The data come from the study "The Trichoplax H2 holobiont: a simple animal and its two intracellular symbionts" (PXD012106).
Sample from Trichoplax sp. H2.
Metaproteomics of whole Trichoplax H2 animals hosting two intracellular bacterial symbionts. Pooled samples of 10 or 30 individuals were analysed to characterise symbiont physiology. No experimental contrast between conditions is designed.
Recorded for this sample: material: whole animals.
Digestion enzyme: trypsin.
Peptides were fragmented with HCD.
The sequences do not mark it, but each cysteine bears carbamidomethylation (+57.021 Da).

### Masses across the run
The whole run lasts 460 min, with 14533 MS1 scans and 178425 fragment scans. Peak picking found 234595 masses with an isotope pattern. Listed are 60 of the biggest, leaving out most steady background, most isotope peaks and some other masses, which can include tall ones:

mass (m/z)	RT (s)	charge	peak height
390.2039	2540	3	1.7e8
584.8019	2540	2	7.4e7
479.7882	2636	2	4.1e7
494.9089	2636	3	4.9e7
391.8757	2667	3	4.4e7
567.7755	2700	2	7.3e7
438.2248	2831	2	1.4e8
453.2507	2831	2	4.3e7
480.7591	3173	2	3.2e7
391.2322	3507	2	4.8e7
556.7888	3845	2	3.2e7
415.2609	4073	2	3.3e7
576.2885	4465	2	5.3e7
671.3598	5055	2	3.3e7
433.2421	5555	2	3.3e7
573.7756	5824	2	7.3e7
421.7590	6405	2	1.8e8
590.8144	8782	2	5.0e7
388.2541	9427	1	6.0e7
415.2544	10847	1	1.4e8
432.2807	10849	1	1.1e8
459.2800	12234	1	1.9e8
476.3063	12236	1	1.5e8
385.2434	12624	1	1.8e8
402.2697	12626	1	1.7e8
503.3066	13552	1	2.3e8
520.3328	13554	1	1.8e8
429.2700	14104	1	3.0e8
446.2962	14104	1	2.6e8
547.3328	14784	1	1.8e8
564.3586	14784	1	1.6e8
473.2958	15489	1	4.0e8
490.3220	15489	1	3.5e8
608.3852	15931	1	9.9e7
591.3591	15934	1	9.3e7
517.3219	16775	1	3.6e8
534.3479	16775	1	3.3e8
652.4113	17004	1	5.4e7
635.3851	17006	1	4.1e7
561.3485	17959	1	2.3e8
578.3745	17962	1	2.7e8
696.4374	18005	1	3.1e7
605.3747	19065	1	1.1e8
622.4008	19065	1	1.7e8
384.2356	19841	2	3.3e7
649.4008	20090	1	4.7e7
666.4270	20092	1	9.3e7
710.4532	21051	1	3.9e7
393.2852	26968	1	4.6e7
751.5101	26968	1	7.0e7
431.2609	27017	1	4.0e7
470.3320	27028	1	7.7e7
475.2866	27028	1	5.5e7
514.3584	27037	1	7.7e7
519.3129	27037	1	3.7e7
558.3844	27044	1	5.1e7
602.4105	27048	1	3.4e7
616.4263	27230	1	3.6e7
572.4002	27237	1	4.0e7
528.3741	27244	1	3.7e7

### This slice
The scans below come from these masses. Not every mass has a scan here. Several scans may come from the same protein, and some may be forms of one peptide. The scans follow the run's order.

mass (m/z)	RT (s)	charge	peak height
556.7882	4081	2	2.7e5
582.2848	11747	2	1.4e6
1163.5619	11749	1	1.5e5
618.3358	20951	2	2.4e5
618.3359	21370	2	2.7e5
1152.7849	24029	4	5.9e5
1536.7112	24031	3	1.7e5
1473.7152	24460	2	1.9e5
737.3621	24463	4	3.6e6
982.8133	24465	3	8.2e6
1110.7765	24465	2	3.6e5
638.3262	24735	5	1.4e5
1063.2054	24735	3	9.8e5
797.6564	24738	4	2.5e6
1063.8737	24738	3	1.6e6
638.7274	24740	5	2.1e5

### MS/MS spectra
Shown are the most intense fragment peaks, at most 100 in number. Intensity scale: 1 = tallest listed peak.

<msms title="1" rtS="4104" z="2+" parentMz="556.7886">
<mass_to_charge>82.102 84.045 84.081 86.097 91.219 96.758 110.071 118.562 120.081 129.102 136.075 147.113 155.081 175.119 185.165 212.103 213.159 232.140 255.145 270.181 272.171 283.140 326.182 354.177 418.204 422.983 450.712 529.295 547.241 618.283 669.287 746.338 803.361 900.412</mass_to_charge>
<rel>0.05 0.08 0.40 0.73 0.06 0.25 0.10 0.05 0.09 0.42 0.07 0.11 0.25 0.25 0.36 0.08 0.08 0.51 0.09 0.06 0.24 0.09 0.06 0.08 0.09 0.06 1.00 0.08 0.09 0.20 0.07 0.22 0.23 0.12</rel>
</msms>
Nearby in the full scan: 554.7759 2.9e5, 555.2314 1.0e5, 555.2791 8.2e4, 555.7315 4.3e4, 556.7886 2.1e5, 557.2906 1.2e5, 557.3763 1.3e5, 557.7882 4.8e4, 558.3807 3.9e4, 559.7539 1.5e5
Putative peptide: VIPGGAAEADGR
Conf.: 99%
Fragment assignments:
ion	m/z
immonium E-H2O	84.05
immonium L/I	86.10
int(PG)	155.08
y1	175.12
a2	185.17
int(PGG)	212.10
b2	213.16
y2	232.14
int(PGGA)	283.14
int(PGGAA)	354.18
y4	418.20
y10++	450.71
y5	547.24
y6	618.28
y8	746.34
y9	803.36
y10	900.41

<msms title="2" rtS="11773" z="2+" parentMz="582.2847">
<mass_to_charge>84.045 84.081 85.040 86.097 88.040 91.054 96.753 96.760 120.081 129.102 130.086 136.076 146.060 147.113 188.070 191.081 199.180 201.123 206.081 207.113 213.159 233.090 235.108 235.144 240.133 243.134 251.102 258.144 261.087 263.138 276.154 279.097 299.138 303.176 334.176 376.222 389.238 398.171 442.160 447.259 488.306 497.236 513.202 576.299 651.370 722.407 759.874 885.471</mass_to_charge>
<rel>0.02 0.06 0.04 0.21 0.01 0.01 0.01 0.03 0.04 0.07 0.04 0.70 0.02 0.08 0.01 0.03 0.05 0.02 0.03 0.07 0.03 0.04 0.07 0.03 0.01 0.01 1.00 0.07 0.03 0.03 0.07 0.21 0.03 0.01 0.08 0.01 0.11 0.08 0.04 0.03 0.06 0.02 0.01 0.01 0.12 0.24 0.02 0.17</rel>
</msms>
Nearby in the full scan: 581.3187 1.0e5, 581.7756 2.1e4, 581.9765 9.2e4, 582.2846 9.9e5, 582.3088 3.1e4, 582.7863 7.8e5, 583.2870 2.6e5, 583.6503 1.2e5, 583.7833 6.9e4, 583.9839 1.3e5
Putative peptide: DYYAYVLEK
Conf.: 99%
Fragment assignments:
ion	m/z
immonium E-H2O	84.05
immonium K-NH3	84.08
immonium L/I	86.10
a1	88.04
y1-H2O	129.10
y1-NH3	130.09
immonium Y	136.08
y1	147.11
int(YA-CO)	207.11
int(VL)	213.16
int(YA)	235.11
int(YV-CO)	235.14
int(LE)	243.13
a2	251.10
y2-H2O	258.14
b2-H2O	261.09
int(YV)	263.14
y2	276.15
b2	279.10
int(AYV)	334.18
int(YVL)	376.22
y3	389.24
int(YYA)	398.17
b3	442.16
int(AYVL)	447.26
y4	488.31
int(YAYV)	497.24
b4	513.20
y5	651.37
y6	722.41
y7	885.47

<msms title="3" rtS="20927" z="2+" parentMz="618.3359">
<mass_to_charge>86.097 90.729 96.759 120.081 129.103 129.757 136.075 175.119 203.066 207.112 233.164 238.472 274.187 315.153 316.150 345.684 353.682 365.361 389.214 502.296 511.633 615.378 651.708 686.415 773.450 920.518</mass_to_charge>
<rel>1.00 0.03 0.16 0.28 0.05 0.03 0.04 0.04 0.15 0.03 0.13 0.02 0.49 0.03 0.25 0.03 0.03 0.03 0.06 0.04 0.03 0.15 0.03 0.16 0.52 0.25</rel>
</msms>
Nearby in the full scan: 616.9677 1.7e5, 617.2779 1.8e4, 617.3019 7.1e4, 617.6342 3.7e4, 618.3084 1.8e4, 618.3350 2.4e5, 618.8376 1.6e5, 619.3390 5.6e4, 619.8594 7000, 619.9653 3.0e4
Putative peptide: SDLFSALIDVR
Conf.: 99%
Fragment assignments:
ion	m/z
immonium L/I	86.10
immonium F	120.08
y1	175.12
b2	203.07
y2	274.19
b3	316.15
y3	389.21
y4	502.30
y5	615.38
y6	686.42
y7	773.45
y8	920.52

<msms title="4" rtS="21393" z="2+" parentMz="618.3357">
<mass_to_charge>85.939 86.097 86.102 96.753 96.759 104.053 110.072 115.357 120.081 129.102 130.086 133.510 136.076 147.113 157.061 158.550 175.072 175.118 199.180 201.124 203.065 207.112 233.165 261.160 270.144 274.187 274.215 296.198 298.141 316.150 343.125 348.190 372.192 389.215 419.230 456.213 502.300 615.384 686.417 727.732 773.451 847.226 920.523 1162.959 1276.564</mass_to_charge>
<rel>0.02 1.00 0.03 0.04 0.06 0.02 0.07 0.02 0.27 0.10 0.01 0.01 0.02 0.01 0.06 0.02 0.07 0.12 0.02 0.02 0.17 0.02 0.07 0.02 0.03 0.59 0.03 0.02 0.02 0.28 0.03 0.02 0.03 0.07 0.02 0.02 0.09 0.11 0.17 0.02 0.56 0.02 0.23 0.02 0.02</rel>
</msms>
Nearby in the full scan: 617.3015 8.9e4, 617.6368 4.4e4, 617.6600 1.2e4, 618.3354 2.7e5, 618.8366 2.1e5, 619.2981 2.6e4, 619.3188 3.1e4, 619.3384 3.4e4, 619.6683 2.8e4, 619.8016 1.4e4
Same precursor as scan 3, but 8 min later. The peaks in common include that scan's y1, y2, y3, y4, y5, y6, y7 and y8.
Putative peptide: SDLFSALIDVR
Conf.: 99%
Fragment assignments:
ion	m/z
immonium L/I	86.10
immonium F	120.08
a2	175.07
y1	175.12
b2	203.07
int(LF-CO)	233.17
int(LF)	261.16
y2	274.19
b3-H2O	298.14
b3	316.15
int(LFS)	348.19
y3-NH3	372.19
y3	389.22
int(LFSA)	419.23
y4	502.30
y5	615.38
y6	686.42
y7	773.45
y8	920.52

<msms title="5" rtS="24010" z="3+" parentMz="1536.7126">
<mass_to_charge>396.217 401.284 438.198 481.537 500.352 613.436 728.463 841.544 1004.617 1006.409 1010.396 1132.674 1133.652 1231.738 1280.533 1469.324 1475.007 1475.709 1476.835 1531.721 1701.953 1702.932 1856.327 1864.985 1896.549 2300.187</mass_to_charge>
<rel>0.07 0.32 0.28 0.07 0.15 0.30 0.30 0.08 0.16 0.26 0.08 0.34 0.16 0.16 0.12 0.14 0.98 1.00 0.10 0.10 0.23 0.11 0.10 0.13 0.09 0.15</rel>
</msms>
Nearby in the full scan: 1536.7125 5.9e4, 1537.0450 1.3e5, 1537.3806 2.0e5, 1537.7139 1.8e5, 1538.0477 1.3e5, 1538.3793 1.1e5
Putative peptide: GEPPQDEQEEEEKEANNQDIGDFDYGAVNEVQYLDIVLLR
Conf.: 90%
Fragment assignments:
ion	m/z
y3	401.28
int(PPQD)	438.20
y4	500.35
y5	613.44
y6	728.46
y7	841.54
y8	1004.62
b9	1010.40
y9	1132.67
y10	1231.74
y15	1701.95
y16	1864.99

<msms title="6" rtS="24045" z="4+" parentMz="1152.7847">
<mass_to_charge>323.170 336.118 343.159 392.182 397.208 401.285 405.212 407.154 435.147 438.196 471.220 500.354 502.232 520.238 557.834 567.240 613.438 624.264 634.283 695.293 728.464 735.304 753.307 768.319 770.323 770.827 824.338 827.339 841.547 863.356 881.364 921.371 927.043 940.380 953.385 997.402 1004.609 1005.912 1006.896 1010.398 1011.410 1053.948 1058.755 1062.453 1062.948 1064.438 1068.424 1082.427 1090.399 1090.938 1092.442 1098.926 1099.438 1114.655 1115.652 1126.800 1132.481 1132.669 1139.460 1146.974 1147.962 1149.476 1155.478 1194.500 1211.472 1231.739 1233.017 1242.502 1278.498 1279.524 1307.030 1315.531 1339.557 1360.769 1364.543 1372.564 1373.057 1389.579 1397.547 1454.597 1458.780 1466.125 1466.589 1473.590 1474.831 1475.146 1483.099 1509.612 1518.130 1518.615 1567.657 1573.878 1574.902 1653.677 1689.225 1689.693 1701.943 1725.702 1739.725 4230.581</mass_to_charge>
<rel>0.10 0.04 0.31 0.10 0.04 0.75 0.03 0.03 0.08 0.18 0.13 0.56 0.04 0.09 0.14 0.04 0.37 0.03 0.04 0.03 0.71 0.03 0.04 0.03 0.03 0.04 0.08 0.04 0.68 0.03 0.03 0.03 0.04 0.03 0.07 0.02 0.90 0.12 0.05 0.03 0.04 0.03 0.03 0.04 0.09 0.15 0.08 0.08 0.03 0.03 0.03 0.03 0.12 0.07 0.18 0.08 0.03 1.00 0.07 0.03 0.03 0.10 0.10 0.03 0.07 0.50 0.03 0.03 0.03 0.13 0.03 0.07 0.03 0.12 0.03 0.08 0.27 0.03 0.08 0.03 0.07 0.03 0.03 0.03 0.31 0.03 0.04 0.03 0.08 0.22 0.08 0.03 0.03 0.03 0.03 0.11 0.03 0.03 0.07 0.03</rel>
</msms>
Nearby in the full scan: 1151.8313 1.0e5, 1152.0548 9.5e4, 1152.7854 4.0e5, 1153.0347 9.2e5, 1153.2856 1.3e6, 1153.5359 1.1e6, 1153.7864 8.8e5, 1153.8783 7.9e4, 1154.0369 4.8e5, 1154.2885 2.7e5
The same neutral mass as scan 5, at another charge. The peaks in common include that scan's y4, y5, y6, y7, y8, y9, y10 and y15.
Putative peptide: GEPPQDEQEEEEKEANNQDIGDFDYGAVNEVQYLDIVLLR
Conf.: 99%
Fragment assignments:
ion	m/z
int(PPQ)	323.17
int(DYG)	336.12
int(VNE)	343.16
int(YLD)	392.18
y3	401.29
int(QYL)	405.21
int(DYGA)	407.15
int(GDFD)	435.15
int(PPQD)	438.20
int(NQDI)	471.22
y4	500.35
int(EVQY)	520.24
y9-H2O++	557.83
int(PPQDE)	567.24
y5	613.44
b6	624.26
int(PPQDEQ)	695.29
y6	728.46
b7-H2O	735.30
b7	753.31
y7	841.55
b15++	863.36
b8	881.36
y8	1004.61
b9	1010.40
b9 13C	1011.41
b19++	1098.93
y9-H2O	1114.66
y9-NH3	1115.65
y9	1132.67
b10	1139.46
b20-NH3++	1146.97
b20++	1155.48
y10	1231.74
b22-NH3++	1233.02
y11	1360.77
b24++	1372.56
b12	1397.55
b26-H2O++	1473.59
y12	1474.83
b27-NH3++	1509.61
b27++	1518.13
b28++	1567.66
y13	1573.88
b30++	1689.23
y15	1701.94
b15	1725.70

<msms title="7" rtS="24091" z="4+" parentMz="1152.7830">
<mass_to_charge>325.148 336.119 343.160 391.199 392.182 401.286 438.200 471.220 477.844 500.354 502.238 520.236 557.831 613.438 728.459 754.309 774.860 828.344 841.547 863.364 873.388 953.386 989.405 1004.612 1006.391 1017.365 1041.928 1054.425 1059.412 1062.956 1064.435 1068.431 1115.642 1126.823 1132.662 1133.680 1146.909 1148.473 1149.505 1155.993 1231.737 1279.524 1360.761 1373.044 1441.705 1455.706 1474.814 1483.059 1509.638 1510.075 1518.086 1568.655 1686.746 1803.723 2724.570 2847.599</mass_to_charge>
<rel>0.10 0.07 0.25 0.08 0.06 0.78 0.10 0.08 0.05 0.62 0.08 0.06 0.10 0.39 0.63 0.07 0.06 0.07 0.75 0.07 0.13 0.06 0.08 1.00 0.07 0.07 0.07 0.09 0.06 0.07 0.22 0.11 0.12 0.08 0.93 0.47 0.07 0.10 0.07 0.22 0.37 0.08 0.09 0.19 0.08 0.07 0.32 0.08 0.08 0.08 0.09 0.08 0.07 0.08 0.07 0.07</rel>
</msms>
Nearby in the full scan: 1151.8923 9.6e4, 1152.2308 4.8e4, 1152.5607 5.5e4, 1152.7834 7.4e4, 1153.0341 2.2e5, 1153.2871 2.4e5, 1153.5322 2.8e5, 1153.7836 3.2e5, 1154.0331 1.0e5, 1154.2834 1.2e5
The same precursor as scan 6. Shared peaks include that scan's y4, y5, y6, y7, y8, y9, y10 and y12.
Putative peptide: GEPPQDEQEEEEKEANNQDIGDFDYGAVNEVQYLDIVLLR
Conf.: 90%
Fragment assignments:
ion	m/z
int(VNE-H2O)	325.15
int(DYG)	336.12
int(VNE)	343.16
int(VQY)	391.20
int(YLD)	392.18
y3	401.29
int(PPQD)	438.20
int(NQDI)	471.22
y4	500.35
int(EVQY)	520.24
y9-H2O++	557.83
y5	613.44
y6	728.46
b13-H2O++	754.31
y7	841.55
b15++	863.36
y8	1004.61
y9-NH3	1115.64
y9	1132.66
y10	1231.74
y12	1474.81

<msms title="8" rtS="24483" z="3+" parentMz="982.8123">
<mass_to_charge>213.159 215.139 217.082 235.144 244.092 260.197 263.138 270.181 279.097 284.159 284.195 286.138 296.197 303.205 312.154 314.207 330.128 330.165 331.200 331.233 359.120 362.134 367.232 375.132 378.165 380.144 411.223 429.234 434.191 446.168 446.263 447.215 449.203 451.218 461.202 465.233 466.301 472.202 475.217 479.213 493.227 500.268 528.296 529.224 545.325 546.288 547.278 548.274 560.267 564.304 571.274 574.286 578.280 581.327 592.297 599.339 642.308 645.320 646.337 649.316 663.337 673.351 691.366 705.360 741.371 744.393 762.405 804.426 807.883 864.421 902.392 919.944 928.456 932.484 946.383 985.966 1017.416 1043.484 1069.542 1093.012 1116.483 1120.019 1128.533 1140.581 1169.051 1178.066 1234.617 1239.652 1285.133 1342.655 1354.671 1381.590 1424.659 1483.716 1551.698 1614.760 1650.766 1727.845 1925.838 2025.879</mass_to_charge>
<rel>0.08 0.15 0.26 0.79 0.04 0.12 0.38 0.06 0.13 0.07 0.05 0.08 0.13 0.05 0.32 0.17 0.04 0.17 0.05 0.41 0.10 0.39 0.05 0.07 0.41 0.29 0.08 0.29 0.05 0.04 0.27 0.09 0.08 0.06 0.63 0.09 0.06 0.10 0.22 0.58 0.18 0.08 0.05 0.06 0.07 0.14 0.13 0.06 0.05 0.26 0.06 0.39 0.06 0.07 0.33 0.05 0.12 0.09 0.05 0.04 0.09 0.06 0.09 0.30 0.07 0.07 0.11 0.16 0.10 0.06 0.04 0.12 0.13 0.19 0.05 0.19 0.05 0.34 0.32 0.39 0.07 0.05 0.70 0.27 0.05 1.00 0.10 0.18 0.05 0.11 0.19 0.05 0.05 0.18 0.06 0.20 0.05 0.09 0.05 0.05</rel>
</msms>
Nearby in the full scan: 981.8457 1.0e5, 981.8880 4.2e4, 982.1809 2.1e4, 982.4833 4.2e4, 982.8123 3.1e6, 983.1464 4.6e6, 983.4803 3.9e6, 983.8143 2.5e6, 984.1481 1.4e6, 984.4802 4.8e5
Putative peptide: VYDTIVAVDDQLMEDVAHQVCVDALK
Conf.: 99%
Fragment assignments:
ion	m/z
int(IV)	213.16
int(TI)	215.14
int(DT)	217.08
a2	235.14
int(DQ)	244.09
y2	260.20
b2	263.14
int(VAV)	270.18
int(YD)	279.10
int(IVA)	284.20
int(AVD)	286.14
int(DTI-H2O)	312.15
y3-NH3	314.21
int(VDD)	330.13
int(DTI)	330.17
y3	331.23
int(DDQ)	359.12
int(YDT-H2O)	362.13
int(CVD)	375.13
b3	378.17
int(YDT)	380.14
y4-NH3	429.23
int(CVDA)	446.17
y4	446.26
a4	451.22
b4-H2O	461.20
int(DDQL)	472.20
b4	479.21
int(YDTI)	493.23
y5-NH3	528.30
y5	545.33
a5	564.30
b5-H2O	574.29
b5	592.30
b6-H2O	673.35
b6	691.37
y6	705.36
b7-H2O	744.39
b7	762.41
y7	804.43
y14++	807.88
y15++	864.42
y16-NH3++	919.94
y16++	928.46
y8	932.48
y17++	985.97
y18++	1043.48
y9	1069.54
y19++	1093.01
y20-NH3++	1120.02
y20++	1128.53
y10	1140.58
y21-H2O++	1169.05
y21++	1178.07
y22++	1234.62
y11	1239.65
y23++	1285.13
y24++	1342.66
y12	1354.67
y13	1483.72
y14	1614.76
y15	1727.85

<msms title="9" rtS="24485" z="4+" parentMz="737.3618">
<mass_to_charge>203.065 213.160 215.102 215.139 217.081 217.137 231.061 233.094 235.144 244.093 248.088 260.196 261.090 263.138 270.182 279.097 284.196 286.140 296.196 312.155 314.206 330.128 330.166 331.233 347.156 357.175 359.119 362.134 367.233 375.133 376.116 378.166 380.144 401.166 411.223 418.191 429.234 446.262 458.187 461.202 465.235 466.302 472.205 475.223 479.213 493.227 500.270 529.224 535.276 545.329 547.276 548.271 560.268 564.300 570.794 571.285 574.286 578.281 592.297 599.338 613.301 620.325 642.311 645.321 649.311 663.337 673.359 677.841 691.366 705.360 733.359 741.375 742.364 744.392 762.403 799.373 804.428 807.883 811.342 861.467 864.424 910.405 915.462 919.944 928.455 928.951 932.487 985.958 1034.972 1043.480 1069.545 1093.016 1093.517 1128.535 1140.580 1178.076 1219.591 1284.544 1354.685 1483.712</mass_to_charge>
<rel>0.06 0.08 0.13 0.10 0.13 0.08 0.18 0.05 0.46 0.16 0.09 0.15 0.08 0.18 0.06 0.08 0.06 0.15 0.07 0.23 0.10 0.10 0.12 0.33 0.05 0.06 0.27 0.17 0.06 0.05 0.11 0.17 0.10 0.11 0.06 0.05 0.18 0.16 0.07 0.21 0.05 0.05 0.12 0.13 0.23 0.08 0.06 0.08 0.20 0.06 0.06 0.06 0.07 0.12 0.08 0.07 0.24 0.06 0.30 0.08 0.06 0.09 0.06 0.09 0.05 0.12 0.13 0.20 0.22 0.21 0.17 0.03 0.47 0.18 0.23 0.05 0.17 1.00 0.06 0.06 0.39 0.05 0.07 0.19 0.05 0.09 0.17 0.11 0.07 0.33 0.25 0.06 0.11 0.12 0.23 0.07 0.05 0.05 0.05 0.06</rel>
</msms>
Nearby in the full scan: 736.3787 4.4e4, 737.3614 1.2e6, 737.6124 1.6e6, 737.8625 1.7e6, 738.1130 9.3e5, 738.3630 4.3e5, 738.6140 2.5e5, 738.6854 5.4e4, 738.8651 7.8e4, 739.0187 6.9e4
The same neutral mass as scan 8, in a different charge state and at about the same time. Recurring here: scan 8's y13, y14++, y15++, y16++, y18++, y19++, y20++ and y21++.
Putative peptide: VYDTIVAVDDQLMEDVAHQVCVDALK
Conf.: 99%
Fragment assignments:
ion	m/z
int(DD-CO)	203.07
int(IV)	213.16
int(VD)	215.10
int(TI)	215.14
int(DT)	217.08
int(DD)	231.06
int(ME-CO)	233.09
a2	235.14
int(DQ)	244.09
y2	260.20
int(ME)	261.09
b2	263.14
int(VAV)	270.18
int(YD)	279.10
int(IVA)	284.20
int(AVD)	286.14
int(DTI-H2O)	312.16
y3-NH3	314.21
int(VDD)	330.13
int(DTI)	330.17
y3	331.23
int(DQL)	357.18
int(DDQ)	359.12
int(YDT-H2O)	362.13
int(CVD)	375.13
int(MED)	376.12
b3	378.17
int(YDT)	380.14
int(AVDD)	401.17
y4-NH3	429.23
y4	446.26
int(VDDQ)	458.19
b4-H2O	461.20
int(DDQL)	472.21
b4	479.21
int(YDTI)	493.23
y9++	535.28
y5	545.33
a5	564.30
y10++	570.79
b5-H2O	574.29
b5	592.30
y11++	620.33
b6-H2O	673.36
y12++	677.84
b6	691.37
y6	705.36
y13-H2O++	733.36
y13++	742.36
b7-H2O	744.39
b7	762.40
y14-NH3++	799.37
y7	804.43
y14++	807.88
b8	861.47
y15++	864.42
y8-NH3	915.46
y16-NH3++	919.94
y16++	928.46
y16++ 13C	928.95
y8	932.49
y18-NH3++	1034.97
y18++	1043.48
y9	1069.55
y19++	1093.02
y19++ 13C	1093.52
y20++	1128.54
y10	1140.58
y21++	1178.08
b11	1219.59
y12	1354.69
y13	1483.71

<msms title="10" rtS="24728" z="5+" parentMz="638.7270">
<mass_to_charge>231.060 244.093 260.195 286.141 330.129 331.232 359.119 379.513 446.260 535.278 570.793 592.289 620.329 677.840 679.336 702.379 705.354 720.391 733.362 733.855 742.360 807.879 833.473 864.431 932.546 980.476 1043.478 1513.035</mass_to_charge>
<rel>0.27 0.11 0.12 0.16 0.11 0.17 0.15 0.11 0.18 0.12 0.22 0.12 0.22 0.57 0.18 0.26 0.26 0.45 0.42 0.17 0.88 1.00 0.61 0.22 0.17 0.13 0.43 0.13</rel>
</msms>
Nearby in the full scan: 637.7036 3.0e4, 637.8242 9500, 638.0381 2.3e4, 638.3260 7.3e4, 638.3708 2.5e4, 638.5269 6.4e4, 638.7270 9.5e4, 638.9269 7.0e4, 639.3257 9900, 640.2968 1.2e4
Putative peptide: LKVYDTIVAVDDQLMEDVAHQVCVDALK picked at isotope +2
Conf.: 99%
Fragment assignments:
ion	m/z
int(DD)	231.06
int(DQ)	244.09
y2	260.20
int(AVD)	286.14
int(VDD)	330.13
y3	331.23
int(DDQ)	359.12
y4	446.26
y9++	535.28
y10++	570.79
y11++	620.33
y12++	677.84
b6-H2O	702.38
y6	705.35
b6	720.39
y13-H2O++	733.36
y13-NH3++	733.86
y13++	742.36
y14++	807.88
b7	833.47
y15++	864.43
b8	932.55
y18++	1043.48

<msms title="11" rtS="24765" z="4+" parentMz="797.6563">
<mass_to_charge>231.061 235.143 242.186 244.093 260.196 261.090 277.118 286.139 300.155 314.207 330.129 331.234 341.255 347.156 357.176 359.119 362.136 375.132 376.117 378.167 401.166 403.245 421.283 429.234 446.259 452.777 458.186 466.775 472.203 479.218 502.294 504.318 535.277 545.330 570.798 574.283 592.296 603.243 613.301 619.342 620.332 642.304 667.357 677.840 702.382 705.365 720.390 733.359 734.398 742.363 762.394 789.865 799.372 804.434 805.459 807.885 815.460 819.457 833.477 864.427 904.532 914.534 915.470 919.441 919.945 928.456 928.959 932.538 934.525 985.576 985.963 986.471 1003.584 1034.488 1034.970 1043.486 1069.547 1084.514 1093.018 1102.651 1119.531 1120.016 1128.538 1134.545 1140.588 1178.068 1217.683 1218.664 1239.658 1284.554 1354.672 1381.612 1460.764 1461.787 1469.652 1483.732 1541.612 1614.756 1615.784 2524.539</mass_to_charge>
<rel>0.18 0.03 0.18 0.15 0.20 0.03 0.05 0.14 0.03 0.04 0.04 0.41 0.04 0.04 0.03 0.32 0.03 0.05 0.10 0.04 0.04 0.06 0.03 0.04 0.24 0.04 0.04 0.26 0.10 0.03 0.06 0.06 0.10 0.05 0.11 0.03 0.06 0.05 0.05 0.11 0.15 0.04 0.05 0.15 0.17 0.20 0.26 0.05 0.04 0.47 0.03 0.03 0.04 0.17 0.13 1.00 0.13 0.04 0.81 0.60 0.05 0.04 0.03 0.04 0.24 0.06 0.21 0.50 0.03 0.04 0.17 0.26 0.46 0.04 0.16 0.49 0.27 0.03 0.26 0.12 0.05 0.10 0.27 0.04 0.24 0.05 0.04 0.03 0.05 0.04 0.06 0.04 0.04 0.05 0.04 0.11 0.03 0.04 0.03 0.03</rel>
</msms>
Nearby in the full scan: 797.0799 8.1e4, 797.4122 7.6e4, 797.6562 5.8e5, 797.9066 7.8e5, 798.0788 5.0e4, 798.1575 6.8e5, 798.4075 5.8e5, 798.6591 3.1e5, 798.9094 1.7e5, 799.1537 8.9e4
Relative to scan 9, this peptide measures about 241.18 Da heavier. The peaks in common include that scan's y13++, y14++, y15++, y16++, y18++, y19++, y20++ and y21++. Shifted by that mass: scan 9's b2 to 504.32 (b4 here), b3 to 619.34 (b5 here), b4 to 720.39 (b6 here), b5 to 833.48 (b7 here), b6 to 932.54 (b8 here).
Putative peptide: LKVYDTIVAVDDQLMEDVAHQVCVDALK
Conf.: 99%
Fragment assignments:
ion	m/z
int(DD)	231.06
b2	242.19
int(DQ)	244.09
y2	260.20
int(ME)	261.09
int(AVD)	286.14
int(DAL)	300.16
y3-NH3	314.21
int(VDD)	330.13
y3	331.23
b3	341.26
int(DQL)	357.18
int(DDQ)	359.12
int(CVD)	375.13
int(MED)	376.12
int(VYD)	378.17
int(AVDD)	401.17
y4-NH3	429.23
y4	446.26
int(VDDQ)	458.19
b8++	466.78
int(DDQL)	472.20
b9++	502.29
b4	504.32
y9++	535.28
y5	545.33
y10++	570.80
b5	619.34
y11++	620.33
y12++	677.84
b6-H2O	702.38
y6	705.37
b6	720.39
y13-H2O++	733.36
y13++	742.36
y14-NH3++	799.37
y7	804.43
y14++	807.89
b7-H2O	815.46
b7	833.48
y15++	864.43
b8-H2O	914.53
y8-NH3	915.47
y16-H2O++	919.44
y16-NH3++	919.95
y16++	928.46
b8	932.54
b9-H2O	985.58
y17++	985.96
y17++ 13C	986.47
b9	1003.58
y18-H2O++	1034.49
y18-NH3++	1034.97
y18++	1043.49
y9	1069.55
y19-NH3++	1084.51
y19++	1093.02
b10	1102.65
y20-H2O++	1119.53
y20-NH3++	1120.02
y20++	1128.54
y10	1140.59
y21++	1178.07
b11	1217.68
y11	1239.66
y12	1354.67
b13	1460.76
y13	1483.73
y14	1614.76

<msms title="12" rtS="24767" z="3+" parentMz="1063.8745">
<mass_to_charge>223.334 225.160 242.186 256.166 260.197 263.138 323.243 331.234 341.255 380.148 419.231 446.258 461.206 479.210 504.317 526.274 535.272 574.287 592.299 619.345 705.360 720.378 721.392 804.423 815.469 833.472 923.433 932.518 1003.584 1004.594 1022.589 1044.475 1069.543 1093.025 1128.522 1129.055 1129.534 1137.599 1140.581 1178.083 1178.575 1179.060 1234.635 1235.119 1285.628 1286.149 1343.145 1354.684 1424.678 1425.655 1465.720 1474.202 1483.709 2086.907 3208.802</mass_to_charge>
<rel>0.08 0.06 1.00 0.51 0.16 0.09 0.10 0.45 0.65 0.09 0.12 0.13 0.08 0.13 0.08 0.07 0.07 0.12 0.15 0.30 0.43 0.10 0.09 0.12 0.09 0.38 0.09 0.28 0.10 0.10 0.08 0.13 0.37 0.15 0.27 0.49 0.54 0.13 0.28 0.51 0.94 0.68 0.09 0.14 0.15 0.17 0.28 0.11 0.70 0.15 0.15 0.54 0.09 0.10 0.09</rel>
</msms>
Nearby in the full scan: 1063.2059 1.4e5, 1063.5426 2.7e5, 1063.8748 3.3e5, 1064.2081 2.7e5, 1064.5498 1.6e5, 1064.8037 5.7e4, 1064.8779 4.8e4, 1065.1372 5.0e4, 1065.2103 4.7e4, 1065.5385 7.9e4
Putative peptide: LKVYDTIVAVDDQ[+0.9840]LMEDVAHQVCVDALK picked at isotope +1
Conf.: 80%
Close rivals: LKVYDTIVAVDDQLMEDVAHQVCVDALK picked at isotope +2 (confidence 5%)
Fragment assignments for the leading candidate:
ion	m/z
b2-NH3	225.16
b2	242.19
y2	260.20
int(VY)	263.14
b3-H2O	323.24
y3	331.23
b3	341.26
int(YDT)	380.15
y4	446.26
int(VYDT)	479.21
b4	504.32
y9-H2O++	526.27
y9++	535.27
b5	619.35
y6	705.36
y7	804.42
b7-H2O	815.47
b7	833.47
b9	1003.58
b9 13C	1004.59
y9	1069.54
b20++	1129.06
y10	1140.58
y21++	1178.58
y22++	1235.12
y23++	1285.63
y24++	1343.15
y12	1354.68
y25++	1424.68
y13-H2O	1465.72
y26++	1474.20
y13	1483.71
y18	2086.91

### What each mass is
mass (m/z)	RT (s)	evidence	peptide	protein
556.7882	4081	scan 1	VIPGGAAEADGR	Disks large-like protein 1 (A0ACD6BAH5)
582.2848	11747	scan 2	DYYAYVLEK	Disks large-like protein 1 (A0ACD6BAH5)
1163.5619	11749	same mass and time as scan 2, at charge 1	DYYAYVLEK	Disks large-like protein 1 (A0ACD6BAH5)
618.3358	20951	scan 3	SDLFSALIDVR	Disks large-like protein 1 (A0ACD6BAH5)
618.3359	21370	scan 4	SDLFSALIDVR	Disks large-like protein 1 (A0ACD6BAH5)
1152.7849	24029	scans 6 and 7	GEPPQDEQEEEEKEANNQDIGDFDYGAVNEVQYLDIVLLR	Disks large-like protein 1 (A0ACD6BAH5)
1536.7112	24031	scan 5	GEPPQDEQEEEEKEANNQDIGDFDYGAVNEVQYLDIVLLR	Disks large-like protein 1 (A0ACD6BAH5)
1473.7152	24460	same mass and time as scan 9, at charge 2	VYDTIVAVDDQLMEDVAHQVCVDALK	Disks large-like protein 1 (A0ACD6BAH5)
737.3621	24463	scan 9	VYDTIVAVDDQLMEDVAHQVCVDALK	Disks large-like protein 1 (A0ACD6BAH5)
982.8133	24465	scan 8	VYDTIVAVDDQLMEDVAHQVCVDALK	Disks large-like protein 1 (A0ACD6BAH5)
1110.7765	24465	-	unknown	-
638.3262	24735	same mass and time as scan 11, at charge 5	LKVYDTIVAVDDQLMEDVAHQVCVDALK	Disks large-like protein 1 (A0ACD6BAH5)
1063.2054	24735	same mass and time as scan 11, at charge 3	LKVYDTIVAVDDQLMEDVAHQVCVDALK	Disks large-like protein 1 (A0ACD6BAH5)
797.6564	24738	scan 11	LKVYDTIVAVDDQLMEDVAHQVCVDALK	Disks large-like protein 1 (A0ACD6BAH5)
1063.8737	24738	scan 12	LKVYDTIVAVDDQ[+0.9840]LMEDVAHQVCVDALK picked at isotope +1 (uncertain)	Disks large-like protein 1 (A0ACD6BAH5)
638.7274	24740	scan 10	LKVYDTIVAVDDQLMEDVAHQVCVDALK picked at isotope +2	Disks large-like protein 1 (A0ACD6BAH5)

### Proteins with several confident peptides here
- Scans 1, 2, 3, 4, 5, 6, 7, 8, 9, 10, 11 and 12: 6 peptides of Disks large-like protein 1 (TrispH2_000924, A0ACD6BAH5, Trichoplax sp.). These scans cover residues 104-163 and 192-231 of its 853 residues.